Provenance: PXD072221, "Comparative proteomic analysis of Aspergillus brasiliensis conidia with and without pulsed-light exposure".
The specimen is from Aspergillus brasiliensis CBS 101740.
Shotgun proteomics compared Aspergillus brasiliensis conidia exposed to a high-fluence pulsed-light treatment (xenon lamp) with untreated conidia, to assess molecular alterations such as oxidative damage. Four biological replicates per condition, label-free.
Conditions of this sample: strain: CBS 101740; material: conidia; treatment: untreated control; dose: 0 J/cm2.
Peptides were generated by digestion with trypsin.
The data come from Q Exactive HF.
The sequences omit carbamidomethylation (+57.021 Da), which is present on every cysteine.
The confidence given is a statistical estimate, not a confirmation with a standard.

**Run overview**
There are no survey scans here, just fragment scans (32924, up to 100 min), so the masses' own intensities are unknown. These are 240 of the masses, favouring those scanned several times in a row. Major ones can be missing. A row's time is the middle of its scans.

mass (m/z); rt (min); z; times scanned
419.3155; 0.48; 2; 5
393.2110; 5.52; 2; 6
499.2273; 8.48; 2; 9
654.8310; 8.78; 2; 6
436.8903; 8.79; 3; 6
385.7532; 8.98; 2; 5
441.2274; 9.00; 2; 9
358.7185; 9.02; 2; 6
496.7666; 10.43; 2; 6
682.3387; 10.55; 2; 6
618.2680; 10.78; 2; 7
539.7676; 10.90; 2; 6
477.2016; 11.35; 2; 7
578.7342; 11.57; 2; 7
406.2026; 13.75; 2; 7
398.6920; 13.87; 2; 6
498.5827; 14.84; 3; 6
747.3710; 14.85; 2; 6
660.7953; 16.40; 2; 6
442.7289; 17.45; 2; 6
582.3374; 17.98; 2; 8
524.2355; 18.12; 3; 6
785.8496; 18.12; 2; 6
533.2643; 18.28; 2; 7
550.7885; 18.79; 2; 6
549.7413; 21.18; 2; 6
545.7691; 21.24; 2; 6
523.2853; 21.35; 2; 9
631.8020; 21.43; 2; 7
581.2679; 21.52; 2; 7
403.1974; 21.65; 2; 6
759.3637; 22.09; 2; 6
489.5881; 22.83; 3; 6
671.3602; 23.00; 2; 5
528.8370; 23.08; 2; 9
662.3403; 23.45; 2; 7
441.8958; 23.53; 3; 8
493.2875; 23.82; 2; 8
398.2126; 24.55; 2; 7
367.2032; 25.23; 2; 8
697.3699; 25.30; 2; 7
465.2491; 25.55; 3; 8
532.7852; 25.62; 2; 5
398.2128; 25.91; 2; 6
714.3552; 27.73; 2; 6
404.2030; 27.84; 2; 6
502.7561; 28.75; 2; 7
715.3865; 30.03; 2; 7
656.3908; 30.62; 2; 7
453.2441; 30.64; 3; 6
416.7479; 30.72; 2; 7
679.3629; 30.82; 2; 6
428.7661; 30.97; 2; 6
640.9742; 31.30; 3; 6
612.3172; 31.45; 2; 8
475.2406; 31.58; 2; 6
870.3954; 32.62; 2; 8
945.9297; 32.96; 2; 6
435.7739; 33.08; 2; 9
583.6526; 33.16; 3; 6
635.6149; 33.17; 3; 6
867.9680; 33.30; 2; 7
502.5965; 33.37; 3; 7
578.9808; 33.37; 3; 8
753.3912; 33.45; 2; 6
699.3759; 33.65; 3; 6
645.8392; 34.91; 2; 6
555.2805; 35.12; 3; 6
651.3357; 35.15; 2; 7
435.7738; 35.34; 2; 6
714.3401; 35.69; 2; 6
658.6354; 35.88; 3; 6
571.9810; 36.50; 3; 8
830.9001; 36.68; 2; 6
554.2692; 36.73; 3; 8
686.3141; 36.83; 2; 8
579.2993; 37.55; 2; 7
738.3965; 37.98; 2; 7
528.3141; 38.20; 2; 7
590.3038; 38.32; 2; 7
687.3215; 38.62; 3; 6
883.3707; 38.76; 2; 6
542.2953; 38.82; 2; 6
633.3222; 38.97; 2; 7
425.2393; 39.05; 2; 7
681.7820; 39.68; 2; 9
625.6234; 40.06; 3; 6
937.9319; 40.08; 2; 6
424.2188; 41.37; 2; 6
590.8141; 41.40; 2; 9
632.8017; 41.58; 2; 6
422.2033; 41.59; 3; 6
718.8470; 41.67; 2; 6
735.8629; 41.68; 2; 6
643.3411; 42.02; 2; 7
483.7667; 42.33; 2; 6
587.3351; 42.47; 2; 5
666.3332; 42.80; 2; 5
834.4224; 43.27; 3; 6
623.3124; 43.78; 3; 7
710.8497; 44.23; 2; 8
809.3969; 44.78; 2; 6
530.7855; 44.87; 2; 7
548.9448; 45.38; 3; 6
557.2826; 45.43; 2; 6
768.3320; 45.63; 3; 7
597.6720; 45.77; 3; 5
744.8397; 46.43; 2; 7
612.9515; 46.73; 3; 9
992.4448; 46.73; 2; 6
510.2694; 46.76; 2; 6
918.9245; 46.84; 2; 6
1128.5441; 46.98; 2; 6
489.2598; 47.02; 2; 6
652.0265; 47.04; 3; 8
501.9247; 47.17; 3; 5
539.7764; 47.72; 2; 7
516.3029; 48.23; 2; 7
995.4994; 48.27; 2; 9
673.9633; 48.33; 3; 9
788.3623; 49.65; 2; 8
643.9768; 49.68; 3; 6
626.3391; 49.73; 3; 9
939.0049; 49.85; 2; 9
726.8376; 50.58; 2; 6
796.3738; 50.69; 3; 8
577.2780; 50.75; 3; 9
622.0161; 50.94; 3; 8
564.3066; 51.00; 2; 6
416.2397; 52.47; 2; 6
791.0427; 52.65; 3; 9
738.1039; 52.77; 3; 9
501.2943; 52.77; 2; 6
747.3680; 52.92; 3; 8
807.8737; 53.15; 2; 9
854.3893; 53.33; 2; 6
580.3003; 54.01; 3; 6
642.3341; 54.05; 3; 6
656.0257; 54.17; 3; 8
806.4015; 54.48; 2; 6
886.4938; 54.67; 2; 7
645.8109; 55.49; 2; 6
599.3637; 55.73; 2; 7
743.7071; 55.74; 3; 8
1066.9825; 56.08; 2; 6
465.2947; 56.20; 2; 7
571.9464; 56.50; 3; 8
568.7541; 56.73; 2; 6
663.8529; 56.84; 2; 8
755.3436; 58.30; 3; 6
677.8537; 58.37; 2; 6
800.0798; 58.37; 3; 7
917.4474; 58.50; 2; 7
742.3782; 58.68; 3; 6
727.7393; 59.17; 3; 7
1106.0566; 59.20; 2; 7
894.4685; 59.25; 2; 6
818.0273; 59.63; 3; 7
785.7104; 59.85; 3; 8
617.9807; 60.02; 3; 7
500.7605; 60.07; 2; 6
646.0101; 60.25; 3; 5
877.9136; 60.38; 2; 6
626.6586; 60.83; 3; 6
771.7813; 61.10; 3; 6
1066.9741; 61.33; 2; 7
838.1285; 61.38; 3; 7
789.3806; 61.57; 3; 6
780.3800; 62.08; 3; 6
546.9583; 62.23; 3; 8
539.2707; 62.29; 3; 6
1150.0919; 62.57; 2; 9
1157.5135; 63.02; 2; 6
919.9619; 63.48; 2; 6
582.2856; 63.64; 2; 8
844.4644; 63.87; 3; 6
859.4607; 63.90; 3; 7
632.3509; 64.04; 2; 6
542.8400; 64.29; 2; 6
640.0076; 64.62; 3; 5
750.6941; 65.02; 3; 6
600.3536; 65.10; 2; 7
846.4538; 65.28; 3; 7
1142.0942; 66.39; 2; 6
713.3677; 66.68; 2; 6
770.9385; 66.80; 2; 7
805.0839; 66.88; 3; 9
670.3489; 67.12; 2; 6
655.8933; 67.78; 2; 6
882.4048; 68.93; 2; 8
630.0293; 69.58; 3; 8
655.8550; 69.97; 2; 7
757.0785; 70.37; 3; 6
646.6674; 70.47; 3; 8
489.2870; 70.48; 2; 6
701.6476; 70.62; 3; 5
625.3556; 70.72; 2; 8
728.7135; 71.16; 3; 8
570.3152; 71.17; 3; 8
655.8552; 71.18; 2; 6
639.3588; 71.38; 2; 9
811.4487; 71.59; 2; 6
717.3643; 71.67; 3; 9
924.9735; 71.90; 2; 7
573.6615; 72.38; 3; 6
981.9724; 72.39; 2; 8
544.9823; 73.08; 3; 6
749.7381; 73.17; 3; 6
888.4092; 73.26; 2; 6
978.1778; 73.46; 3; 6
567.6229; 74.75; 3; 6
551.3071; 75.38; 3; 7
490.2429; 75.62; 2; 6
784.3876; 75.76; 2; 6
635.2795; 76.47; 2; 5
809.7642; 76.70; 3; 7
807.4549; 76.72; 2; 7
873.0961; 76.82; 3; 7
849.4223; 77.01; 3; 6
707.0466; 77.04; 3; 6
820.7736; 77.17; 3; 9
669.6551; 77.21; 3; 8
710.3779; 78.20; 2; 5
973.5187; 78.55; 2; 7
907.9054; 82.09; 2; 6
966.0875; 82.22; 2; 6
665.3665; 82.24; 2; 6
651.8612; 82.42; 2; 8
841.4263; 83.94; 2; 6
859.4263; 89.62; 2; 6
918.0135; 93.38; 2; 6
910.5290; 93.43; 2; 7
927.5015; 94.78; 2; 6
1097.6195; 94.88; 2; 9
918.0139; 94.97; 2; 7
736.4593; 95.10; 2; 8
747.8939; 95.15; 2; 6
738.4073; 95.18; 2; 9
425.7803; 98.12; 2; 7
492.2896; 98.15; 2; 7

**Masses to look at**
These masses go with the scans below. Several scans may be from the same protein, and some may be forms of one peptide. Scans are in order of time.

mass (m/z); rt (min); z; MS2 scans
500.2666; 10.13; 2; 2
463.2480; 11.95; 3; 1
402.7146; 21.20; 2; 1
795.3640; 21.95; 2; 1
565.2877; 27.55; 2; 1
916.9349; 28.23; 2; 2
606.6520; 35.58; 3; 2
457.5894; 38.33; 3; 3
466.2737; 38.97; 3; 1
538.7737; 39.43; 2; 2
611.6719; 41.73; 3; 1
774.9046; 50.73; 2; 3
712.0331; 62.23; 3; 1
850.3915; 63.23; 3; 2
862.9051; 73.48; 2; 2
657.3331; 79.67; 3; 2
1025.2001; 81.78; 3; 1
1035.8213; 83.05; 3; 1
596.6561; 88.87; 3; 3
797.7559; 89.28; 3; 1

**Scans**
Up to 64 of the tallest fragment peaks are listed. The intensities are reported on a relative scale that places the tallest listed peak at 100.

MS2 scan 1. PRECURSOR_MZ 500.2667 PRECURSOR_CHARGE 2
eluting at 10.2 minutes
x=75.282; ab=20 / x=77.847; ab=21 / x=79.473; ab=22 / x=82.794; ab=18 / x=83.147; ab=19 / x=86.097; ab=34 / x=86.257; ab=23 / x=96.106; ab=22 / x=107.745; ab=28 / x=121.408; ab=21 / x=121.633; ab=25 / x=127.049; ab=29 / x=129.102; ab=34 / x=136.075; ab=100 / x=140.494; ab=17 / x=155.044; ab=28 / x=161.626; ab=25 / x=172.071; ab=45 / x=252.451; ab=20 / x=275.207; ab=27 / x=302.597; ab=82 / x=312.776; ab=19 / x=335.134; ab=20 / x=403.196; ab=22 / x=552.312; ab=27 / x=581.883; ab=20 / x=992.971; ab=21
Top candidate: GNYINYKK
Chance of being right: 95%
Protein: Aconitate hydratase, mitochondrial (ASPBRDRAFT_40905, A0A1L9UNG2)
Fragment assignments:
136.075	imm Y
172.071	b2
129.102	y1-H2O
86.097	imm L/I
155.044	b2-NH3
552.312	y4
275.207	y2
335.134	b3

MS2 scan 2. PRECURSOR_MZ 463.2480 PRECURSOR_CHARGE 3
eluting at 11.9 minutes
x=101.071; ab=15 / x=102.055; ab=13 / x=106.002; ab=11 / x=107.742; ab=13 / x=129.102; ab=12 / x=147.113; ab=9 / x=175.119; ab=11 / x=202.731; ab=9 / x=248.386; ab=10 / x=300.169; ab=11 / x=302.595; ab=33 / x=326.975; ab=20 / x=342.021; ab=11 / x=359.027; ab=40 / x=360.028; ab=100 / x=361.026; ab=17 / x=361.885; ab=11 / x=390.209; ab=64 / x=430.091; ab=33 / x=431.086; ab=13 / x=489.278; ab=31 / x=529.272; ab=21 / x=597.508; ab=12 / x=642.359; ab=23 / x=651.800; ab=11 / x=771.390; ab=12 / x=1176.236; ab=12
Top candidate: KGQSAGLEQVGASR
Chance of being right: 90%
Protein: Uncharacterized protein (ASPBRDRAFT_452865, A0A1L9US92)
Fragment assignments:
390.209	y4
489.278	y5
642.359	b7
529.272	b6
101.071	imm Q
102.055	imm E
300.169	y6-H2O++
175.119	y1

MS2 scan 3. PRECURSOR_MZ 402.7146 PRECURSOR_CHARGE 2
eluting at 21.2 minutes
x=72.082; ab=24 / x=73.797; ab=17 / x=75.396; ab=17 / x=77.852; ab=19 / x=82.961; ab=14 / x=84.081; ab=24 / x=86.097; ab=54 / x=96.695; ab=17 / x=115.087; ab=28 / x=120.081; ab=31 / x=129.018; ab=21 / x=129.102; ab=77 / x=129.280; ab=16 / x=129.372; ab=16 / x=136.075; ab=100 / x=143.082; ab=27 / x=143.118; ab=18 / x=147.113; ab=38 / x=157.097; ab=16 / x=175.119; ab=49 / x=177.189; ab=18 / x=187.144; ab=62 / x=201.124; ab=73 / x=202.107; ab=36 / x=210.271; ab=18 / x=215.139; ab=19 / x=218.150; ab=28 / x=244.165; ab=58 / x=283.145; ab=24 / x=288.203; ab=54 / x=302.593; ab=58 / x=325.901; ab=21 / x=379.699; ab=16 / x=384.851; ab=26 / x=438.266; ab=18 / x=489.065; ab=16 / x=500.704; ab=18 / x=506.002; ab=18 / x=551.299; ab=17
Top candidate: no confident match

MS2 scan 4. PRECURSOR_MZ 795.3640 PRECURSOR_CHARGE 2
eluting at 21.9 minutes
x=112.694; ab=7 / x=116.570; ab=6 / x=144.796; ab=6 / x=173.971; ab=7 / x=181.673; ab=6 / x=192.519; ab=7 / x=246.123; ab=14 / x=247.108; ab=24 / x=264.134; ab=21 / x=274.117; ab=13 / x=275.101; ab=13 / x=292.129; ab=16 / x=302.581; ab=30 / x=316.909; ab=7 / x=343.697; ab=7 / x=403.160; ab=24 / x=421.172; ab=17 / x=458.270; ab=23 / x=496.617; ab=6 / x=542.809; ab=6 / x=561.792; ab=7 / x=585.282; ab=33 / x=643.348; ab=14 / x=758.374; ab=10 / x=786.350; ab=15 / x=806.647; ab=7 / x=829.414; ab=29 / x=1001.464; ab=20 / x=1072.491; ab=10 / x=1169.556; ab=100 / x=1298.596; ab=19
Top candidate: QYEPAGDADNAPVSR
Chance of being right: 99%
Protein: Peptidase M24 domain-containing protein (ASPBRDRAFT_210969, A0A1L9U6A5)
Fragment assignments:
1169.556	y12
585.282	y12++
829.414	y8
403.160	b3-H2O
458.270	y4
264.134	a2
1001.464	y10
1298.596	y13
421.172	b3
292.129	b2
786.350	precursor-H2O++
643.348	y6
274.117	b2-H2O
275.101	b2-NH3
758.374	y7
1072.491	y11

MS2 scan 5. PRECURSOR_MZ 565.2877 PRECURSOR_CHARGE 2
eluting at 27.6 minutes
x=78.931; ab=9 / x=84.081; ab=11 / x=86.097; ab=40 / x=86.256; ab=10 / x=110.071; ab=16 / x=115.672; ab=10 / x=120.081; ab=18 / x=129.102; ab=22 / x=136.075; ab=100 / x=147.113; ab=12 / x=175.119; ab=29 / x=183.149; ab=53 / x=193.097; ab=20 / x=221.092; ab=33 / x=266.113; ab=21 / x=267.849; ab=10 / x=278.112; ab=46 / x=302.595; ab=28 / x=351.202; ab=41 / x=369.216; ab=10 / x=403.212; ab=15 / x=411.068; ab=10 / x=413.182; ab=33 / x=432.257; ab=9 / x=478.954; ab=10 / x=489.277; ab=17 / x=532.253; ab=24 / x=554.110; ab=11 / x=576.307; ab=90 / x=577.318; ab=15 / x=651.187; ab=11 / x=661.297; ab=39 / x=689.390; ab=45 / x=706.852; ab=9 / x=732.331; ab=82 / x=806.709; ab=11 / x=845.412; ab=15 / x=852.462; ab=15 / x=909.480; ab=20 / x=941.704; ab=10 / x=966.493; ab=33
Top candidate: YGGYISGSAVR
Chance of being right: 99%
Protein: Nucleoside phosphorylase domain-containing protein (ASPBRDRAFT_656341, A0A1L9V2I8)
Fragment assignments:
136.075	imm Y
576.307	y6
278.112	b3
689.390	y7
86.097	imm L/I
221.092	b2
966.493	y10
175.119	y1
193.097	a2
909.480	y9
489.277	y5
852.462	y8
432.257	y4

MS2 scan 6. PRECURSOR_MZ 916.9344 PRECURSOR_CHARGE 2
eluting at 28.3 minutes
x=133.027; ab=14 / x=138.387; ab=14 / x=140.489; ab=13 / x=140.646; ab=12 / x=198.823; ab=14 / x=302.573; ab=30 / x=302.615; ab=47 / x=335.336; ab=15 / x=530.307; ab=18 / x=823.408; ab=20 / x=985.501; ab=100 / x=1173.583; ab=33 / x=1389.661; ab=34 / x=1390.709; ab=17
Top candidate: STPSATDSTPSGVDAVNAR
Chance of being right: 60%
Protein: Uncharacterized protein (ASPBRDRAFT_141046, A0A1L9V0J0), if the peptide is right
Fragment assignments:
985.501	y10
1389.661	y14
1173.583	y12
530.307	y5

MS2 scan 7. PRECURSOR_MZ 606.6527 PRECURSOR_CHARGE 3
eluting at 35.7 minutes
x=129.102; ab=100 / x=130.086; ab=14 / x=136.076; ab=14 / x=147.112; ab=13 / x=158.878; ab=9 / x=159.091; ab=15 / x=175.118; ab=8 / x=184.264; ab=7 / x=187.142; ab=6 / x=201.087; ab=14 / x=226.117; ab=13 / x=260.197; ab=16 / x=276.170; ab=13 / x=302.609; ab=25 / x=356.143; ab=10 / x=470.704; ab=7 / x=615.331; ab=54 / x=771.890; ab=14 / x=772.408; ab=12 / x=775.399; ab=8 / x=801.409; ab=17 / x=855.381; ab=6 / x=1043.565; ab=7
Top candidate: FKEAVEANKWPEELK
Chance of being right: 90%
Protein: Aconitate hydratase, mitochondrial (ASPBRDRAFT_40905, A0A1L9UNG2)
Fragment assignments:
129.102	y1-H2O
615.331	y5
801.409	y6
260.197	y2
159.091	imm W
130.086	y1-NH3
771.890	y13++
201.087	internal EA
276.170	b2
147.112	y1
356.143	internal PEE
775.399	b7
1043.565	y8

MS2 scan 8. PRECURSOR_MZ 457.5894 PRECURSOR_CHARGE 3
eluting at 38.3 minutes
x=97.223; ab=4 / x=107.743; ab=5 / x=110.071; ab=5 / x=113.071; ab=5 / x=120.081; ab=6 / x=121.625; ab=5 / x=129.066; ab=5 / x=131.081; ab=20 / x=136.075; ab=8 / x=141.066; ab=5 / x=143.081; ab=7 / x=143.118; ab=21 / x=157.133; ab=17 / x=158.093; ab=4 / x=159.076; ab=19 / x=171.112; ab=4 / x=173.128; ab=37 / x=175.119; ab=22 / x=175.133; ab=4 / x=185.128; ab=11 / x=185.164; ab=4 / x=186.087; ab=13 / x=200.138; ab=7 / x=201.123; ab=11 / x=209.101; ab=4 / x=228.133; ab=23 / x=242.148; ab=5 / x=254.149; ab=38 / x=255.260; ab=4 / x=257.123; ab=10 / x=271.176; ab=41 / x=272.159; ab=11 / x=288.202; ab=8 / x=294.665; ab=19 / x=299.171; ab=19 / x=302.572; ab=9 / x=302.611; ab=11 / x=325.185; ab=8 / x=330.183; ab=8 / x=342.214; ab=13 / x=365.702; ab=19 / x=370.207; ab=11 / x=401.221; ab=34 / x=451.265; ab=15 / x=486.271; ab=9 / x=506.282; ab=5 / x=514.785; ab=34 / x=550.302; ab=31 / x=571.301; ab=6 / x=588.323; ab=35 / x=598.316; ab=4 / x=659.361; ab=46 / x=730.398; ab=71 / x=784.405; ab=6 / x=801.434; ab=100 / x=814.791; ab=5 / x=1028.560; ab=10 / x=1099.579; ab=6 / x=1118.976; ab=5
Top candidate: ASIAGGIAAAHYIR
Chance of being right: 99%
Protein: Fructose-bisphosphate aldolase (ASPBRDRAFT_115671, A0A1L9UX01)
Fragment assignments:
801.434	y7
730.398	y6
659.361	y5
271.176	y2-NH3
254.149	b3-H2O
173.128	internal SI-CO
588.323	y4
401.221	y7++
514.785	y10++
550.302	y11++
228.133	internal GGI
175.119	y1
143.118	internal GI-CO
131.081	a2
159.076	b2
365.702	y6++
294.665	y4++
299.171	internal IAGG
157.133	internal IA-CO
451.265	y3
186.087	internal AGG
272.159	b3
201.123	internal SI
185.128	internal IA
1028.560	y10
486.271	y9++
288.202	y2
330.183	y5++
325.185	b4-H2O
136.075	imm Y
143.081	internal AA
784.405	y7-NH3
571.301	y4-NH3
110.071	imm H
141.066	b2-H2O
129.066	internal AG
242.148	internal IAG
158.093	y1-NH3
171.112	internal GI
209.101	internal AH

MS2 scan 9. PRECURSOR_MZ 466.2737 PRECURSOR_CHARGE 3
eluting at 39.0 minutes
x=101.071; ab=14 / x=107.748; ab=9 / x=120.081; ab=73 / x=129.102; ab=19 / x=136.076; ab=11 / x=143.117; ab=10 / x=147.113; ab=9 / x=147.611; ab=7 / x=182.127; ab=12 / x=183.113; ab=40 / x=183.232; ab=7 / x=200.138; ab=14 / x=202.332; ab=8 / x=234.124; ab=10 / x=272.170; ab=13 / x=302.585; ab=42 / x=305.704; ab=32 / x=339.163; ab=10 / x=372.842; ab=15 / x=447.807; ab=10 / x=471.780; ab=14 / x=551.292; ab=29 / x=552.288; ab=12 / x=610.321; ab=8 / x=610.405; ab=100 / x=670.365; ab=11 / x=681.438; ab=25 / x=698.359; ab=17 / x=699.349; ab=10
Top candidate: QVGAVNFAPLKPR
Chance of being right: 90%
Protein: Coatomer subunit alpha (ASPBRDRAFT_196184, A0A1L9UK38)
Fragment assignments:
610.405	y5
120.081	imm F
305.704	y5++
551.292	b6-H2O
681.438	y6
698.359	b7-H2O
200.138	a2
101.071	a1
471.780	y8++
272.170	y2
339.163	b4-NH3
699.349	b7-NH3

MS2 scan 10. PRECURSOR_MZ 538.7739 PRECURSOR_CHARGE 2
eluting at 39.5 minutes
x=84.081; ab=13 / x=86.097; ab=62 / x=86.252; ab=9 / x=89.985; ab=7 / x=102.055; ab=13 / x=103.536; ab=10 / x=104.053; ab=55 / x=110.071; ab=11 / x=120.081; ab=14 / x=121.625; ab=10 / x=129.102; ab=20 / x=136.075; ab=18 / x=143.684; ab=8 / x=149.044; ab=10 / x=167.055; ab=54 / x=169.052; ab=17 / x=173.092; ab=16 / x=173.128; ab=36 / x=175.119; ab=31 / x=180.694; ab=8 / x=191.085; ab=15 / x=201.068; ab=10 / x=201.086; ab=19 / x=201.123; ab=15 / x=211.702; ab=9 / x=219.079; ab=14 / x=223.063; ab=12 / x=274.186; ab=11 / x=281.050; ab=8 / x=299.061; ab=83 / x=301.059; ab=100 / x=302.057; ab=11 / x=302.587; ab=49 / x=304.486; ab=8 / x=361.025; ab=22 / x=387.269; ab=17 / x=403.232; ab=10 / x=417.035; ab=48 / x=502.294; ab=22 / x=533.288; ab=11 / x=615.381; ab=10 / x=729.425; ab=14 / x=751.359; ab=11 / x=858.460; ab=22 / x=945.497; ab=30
Top candidate: MSENLDIVR
Chance of being right: 99%
Protein: Aconitate hydratase, mitochondrial (ASPBRDRAFT_40905, A0A1L9UNG2)
Fragment assignments:
86.097	imm L/I
104.053	imm M
175.119	y1
945.497	y8
858.460	y7
502.294	y4
387.269	y3
191.085	a2
729.425	y6
219.079	b2
102.055	imm E
274.186	y2
615.381	y5
201.068	b2-H2O

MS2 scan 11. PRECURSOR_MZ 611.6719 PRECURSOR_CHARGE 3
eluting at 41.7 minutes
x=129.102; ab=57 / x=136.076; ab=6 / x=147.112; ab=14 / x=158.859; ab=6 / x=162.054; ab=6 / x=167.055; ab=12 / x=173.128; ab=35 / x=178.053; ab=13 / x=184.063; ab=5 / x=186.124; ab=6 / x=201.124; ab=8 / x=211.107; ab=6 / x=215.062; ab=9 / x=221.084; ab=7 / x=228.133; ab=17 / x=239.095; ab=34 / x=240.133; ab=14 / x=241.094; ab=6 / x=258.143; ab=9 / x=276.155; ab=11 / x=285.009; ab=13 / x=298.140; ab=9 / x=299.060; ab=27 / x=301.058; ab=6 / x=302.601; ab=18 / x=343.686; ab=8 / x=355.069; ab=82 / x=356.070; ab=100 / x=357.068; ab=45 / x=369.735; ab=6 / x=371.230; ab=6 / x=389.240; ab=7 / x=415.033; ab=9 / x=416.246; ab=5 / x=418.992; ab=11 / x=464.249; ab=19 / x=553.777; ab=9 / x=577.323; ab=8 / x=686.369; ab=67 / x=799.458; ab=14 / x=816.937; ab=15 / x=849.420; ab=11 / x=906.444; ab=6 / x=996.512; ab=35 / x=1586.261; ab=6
Top candidate: SLKETFAEKLPAEIEK
Chance of being right: 90%
Protein: Citrate synthase (ASPBRDRAFT_45597, A0A1L9UC89)
Fragment assignments:
686.369	y6
129.102	y1-H2O
173.128	a2
816.937	y14++
147.112	y1
799.458	y7
276.155	y2
298.140	internal PAE
258.143	y2-H2O
343.686	y6++
201.124	b2
389.240	y3
906.444	b8
371.230	y3-H2O

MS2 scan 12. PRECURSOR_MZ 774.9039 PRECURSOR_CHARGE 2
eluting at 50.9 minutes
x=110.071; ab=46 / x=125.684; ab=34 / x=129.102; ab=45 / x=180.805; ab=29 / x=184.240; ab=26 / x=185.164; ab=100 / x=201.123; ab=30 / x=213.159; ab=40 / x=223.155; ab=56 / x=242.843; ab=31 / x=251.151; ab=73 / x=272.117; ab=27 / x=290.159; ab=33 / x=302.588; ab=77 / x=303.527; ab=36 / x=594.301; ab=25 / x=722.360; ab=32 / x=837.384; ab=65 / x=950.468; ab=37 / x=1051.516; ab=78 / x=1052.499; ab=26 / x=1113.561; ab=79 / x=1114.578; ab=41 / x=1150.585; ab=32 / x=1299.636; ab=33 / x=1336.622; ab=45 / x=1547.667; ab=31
Top candidate: VIGEVTLDQAYGGAR
Chance of being right: 99%
Protein: Citrate synthase (ASPBRDRAFT_45597, A0A1L9UC89)
Fragment assignments:
185.164	a2
1051.516	y10
837.384	y8
213.159	b2
950.468	y9
722.360	y7
1150.585	y11
594.301	y6

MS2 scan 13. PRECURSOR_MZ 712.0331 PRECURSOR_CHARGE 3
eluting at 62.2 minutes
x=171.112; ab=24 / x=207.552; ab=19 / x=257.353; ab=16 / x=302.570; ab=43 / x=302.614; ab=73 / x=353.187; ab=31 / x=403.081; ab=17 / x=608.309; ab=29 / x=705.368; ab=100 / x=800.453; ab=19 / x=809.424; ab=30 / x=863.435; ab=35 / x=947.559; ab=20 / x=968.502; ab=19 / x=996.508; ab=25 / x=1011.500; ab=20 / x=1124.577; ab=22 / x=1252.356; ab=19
Top candidate: LNVNRPDPFAFGTPGSFAAR
Chance of being right: 90%
Protein: GYF domain-containing protein (ASPBRDRAFT_170594, A0A1L9UY81)
Fragment assignments:
705.368	y7
863.435	y9
353.187	y7++
809.424	b7
608.309	y6
1124.577	b10

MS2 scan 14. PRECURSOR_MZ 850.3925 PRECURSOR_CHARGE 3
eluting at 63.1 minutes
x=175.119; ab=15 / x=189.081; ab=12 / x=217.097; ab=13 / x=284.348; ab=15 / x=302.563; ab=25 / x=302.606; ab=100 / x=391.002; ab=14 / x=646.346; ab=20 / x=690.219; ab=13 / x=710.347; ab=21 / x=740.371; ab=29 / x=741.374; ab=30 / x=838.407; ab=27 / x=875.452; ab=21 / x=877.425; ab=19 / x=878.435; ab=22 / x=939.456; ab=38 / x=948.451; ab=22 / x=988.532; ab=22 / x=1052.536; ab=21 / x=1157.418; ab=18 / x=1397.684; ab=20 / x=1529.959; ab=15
Top candidate: unidentified

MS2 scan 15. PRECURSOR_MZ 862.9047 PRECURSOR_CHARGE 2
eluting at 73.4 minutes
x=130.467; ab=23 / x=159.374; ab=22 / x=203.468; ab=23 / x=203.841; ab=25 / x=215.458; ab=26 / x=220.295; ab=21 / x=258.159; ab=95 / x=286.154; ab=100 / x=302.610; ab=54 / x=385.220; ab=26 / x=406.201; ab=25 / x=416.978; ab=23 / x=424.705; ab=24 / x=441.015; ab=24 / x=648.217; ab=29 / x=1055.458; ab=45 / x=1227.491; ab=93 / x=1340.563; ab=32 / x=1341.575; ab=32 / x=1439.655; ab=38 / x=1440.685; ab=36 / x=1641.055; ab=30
Top candidate: WVVIGDWNYGEGSSR
Chance of being right: 90%
Protein: Aconitate hydratase, mitochondrial (ASPBRDRAFT_40905, A0A1L9UNG2)
Fragment assignments:
286.154	b2
258.159	a2
1227.491	y11
1055.458	y9
1439.655	y13
1341.575	y12 13C
1340.563	y12
385.220	b3
406.201	y4

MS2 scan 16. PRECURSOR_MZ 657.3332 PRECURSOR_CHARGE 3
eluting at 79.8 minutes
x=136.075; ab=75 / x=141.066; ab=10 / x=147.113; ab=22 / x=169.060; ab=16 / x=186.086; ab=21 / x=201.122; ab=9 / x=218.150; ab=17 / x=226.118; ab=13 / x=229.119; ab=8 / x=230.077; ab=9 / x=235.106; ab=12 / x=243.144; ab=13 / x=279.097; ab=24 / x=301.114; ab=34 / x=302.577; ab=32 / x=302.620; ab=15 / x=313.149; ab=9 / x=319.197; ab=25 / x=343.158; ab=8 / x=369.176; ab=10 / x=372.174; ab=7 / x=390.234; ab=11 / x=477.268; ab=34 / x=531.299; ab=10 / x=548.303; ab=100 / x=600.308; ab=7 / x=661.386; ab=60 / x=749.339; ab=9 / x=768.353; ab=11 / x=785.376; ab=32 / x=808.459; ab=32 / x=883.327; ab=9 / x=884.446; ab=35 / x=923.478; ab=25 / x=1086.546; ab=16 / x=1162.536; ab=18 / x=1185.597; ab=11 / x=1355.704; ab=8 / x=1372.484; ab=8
Top candidate: ANDINKEVYDFLASATAK
Chance of being right: 99%
Protein: Aconitate hydratase, mitochondrial (ASPBRDRAFT_40905, A0A1L9UNG2)
Fragment assignments:
548.303	y6
136.075	imm Y
661.386	y7
884.446	b8
301.114	b3
477.268	y5
808.459	y8
785.376	b7
923.478	y9
319.197	y3
279.097	internal YD
147.113	y1
186.086	b2
1162.536	b10
218.150	y2
1086.546	y10
169.060	b2-NH3
243.144	internal NK
768.353	b7-NH3
390.234	y4
230.077	internal ND
201.122	y2-NH3
343.158	internal NDI
229.119	internal DI

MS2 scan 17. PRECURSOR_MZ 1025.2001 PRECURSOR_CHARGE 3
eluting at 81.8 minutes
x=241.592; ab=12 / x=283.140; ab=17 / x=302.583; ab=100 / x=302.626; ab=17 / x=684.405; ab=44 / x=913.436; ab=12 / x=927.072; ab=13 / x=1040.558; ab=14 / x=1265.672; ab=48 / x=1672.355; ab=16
Top candidate: ANPLPNVGPQM(ox)LGTELGTPQDQLPALLDR with an M+2 precursor
Chance of being right: 50%
Protein: GYF domain-containing protein (ASPBRDRAFT_170594, A0A1L9UY81), if the peptide is right
Fragment assignments:
1265.672	y11
684.405	y6
283.140	b3
1040.558	y9

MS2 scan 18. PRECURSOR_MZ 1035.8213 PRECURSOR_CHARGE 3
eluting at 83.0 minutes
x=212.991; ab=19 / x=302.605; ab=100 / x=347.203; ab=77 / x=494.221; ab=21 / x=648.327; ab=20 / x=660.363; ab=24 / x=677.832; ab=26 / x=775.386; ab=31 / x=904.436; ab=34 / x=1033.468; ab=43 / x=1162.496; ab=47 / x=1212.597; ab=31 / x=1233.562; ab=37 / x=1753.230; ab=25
Top candidate: ALLGEVGAGDEEAAAIEFEAEEEDEAITAR
Chance of being right: 60%
Protein: Coatomer subunit alpha (ASPBRDRAFT_196184, A0A1L9UK38), if the peptide is right
Fragment assignments:
347.203	y3
1033.468	y9
1233.562	y11
904.436	y8
1212.597	b13
775.386	y7
660.363	y6

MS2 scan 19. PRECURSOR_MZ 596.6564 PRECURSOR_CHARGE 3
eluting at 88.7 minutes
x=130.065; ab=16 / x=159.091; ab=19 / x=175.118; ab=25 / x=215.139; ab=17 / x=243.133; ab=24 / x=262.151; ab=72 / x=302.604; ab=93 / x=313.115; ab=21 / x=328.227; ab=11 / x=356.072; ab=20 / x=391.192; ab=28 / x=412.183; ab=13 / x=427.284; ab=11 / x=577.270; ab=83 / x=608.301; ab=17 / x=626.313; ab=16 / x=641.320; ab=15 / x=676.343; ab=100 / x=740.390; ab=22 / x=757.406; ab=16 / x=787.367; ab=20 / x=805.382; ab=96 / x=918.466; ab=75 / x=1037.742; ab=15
Top candidate: unassigned

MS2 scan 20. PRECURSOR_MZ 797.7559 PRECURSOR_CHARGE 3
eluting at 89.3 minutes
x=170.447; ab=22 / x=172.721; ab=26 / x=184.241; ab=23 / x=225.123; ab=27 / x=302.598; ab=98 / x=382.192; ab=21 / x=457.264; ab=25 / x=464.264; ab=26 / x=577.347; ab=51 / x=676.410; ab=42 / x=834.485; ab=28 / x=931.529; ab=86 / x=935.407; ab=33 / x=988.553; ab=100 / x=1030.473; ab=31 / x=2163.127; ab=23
Top candidate: GTGDIDNVYLLEIGPGTVLAAFR
Chance of being right: 90%
Protein: Sialidase domain-containing protein (ASPBRDRAFT_50009, A0A1L9UZ85)
Fragment assignments:
988.553	y10
931.529	y9
577.347	y5
676.410	y6
935.407	b9
1030.473	b10-H2O
834.485	y8
464.264	y4
457.264	y9-H2O++

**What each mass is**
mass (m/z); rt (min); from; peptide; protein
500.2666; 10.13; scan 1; GNYINYKK; Aconitate hydratase, mitochondrial (A0A1L9UNG2)
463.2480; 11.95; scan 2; KGQSAGLEQVGASR; Uncharacterized protein (A0A1L9US92)
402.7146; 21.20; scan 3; no label; -
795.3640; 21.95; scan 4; QYEPAGDADNAPVSR; Peptidase M24 domain-containing protein (A0A1L9U6A5)
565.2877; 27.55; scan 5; YGGYISGSAVR; Nucleoside phosphorylase domain-containing protein (A0A1L9V2I8)
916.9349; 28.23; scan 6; STPSATDSTPSGVDAVNAR (uncertain); Uncharacterized protein (A0A1L9V0J0), if the peptide is right
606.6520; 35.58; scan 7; FKEAVEANKWPEELK; Aconitate hydratase, mitochondrial (A0A1L9UNG2)
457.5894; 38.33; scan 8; ASIAGGIAAAHYIR; Fructose-bisphosphate aldolase (A0A1L9UX01)
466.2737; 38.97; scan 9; QVGAVNFAPLKPR; Coatomer subunit alpha (A0A1L9UK38)
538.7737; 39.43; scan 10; MSENLDIVR; Aconitate hydratase, mitochondrial (A0A1L9UNG2)
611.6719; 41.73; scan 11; SLKETFAEKLPAEIEK; Citrate synthase (A0A1L9UC89)
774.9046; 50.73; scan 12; VIGEVTLDQAYGGAR; Citrate synthase (A0A1L9UC89)
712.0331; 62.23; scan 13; LNVNRPDPFAFGTPGSFAAR; GYF domain-containing protein (A0A1L9UY81)
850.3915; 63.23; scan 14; no label; -
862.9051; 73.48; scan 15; WVVIGDWNYGEGSSR; Aconitate hydratase, mitochondrial (A0A1L9UNG2)
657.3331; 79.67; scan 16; ANDINKEVYDFLASATAK; Aconitate hydratase, mitochondrial (A0A1L9UNG2)
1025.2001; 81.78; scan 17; ANPLPNVGPQM(ox)LGTELGTPQDQLPALLDR with an M+2 precursor (uncertain); GYF domain-containing protein (A0A1L9UY81), if the peptide is right
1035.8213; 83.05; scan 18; ALLGEVGAGDEEAAAIEFEAEEEDEAITAR (uncertain); Coatomer subunit alpha (A0A1L9UK38), if the peptide is right
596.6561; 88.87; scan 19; no label; -
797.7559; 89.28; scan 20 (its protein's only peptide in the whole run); GTGDIDNVYLLEIGPGTVLAAFR; Sialidase domain-containing protein (A0A1L9UZ85) (rests on one peptide)

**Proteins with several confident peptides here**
- Scans 1, 7, 10, 15 and 16: 5 peptides of Aconitate hydratase, mitochondrial (ASPBRDRAFT_40905, A0A1L9UNG2). These scans cover residues 21-37, 124-141, 345-359 and 638-652 of its 760 residues.
- Scans 11 and 12: 2 peptides of Citrate synthase (ASPBRDRAFT_45597, A0A1L9UC89). These scans cover residues 41-56 and 68-82 of its 474 residues.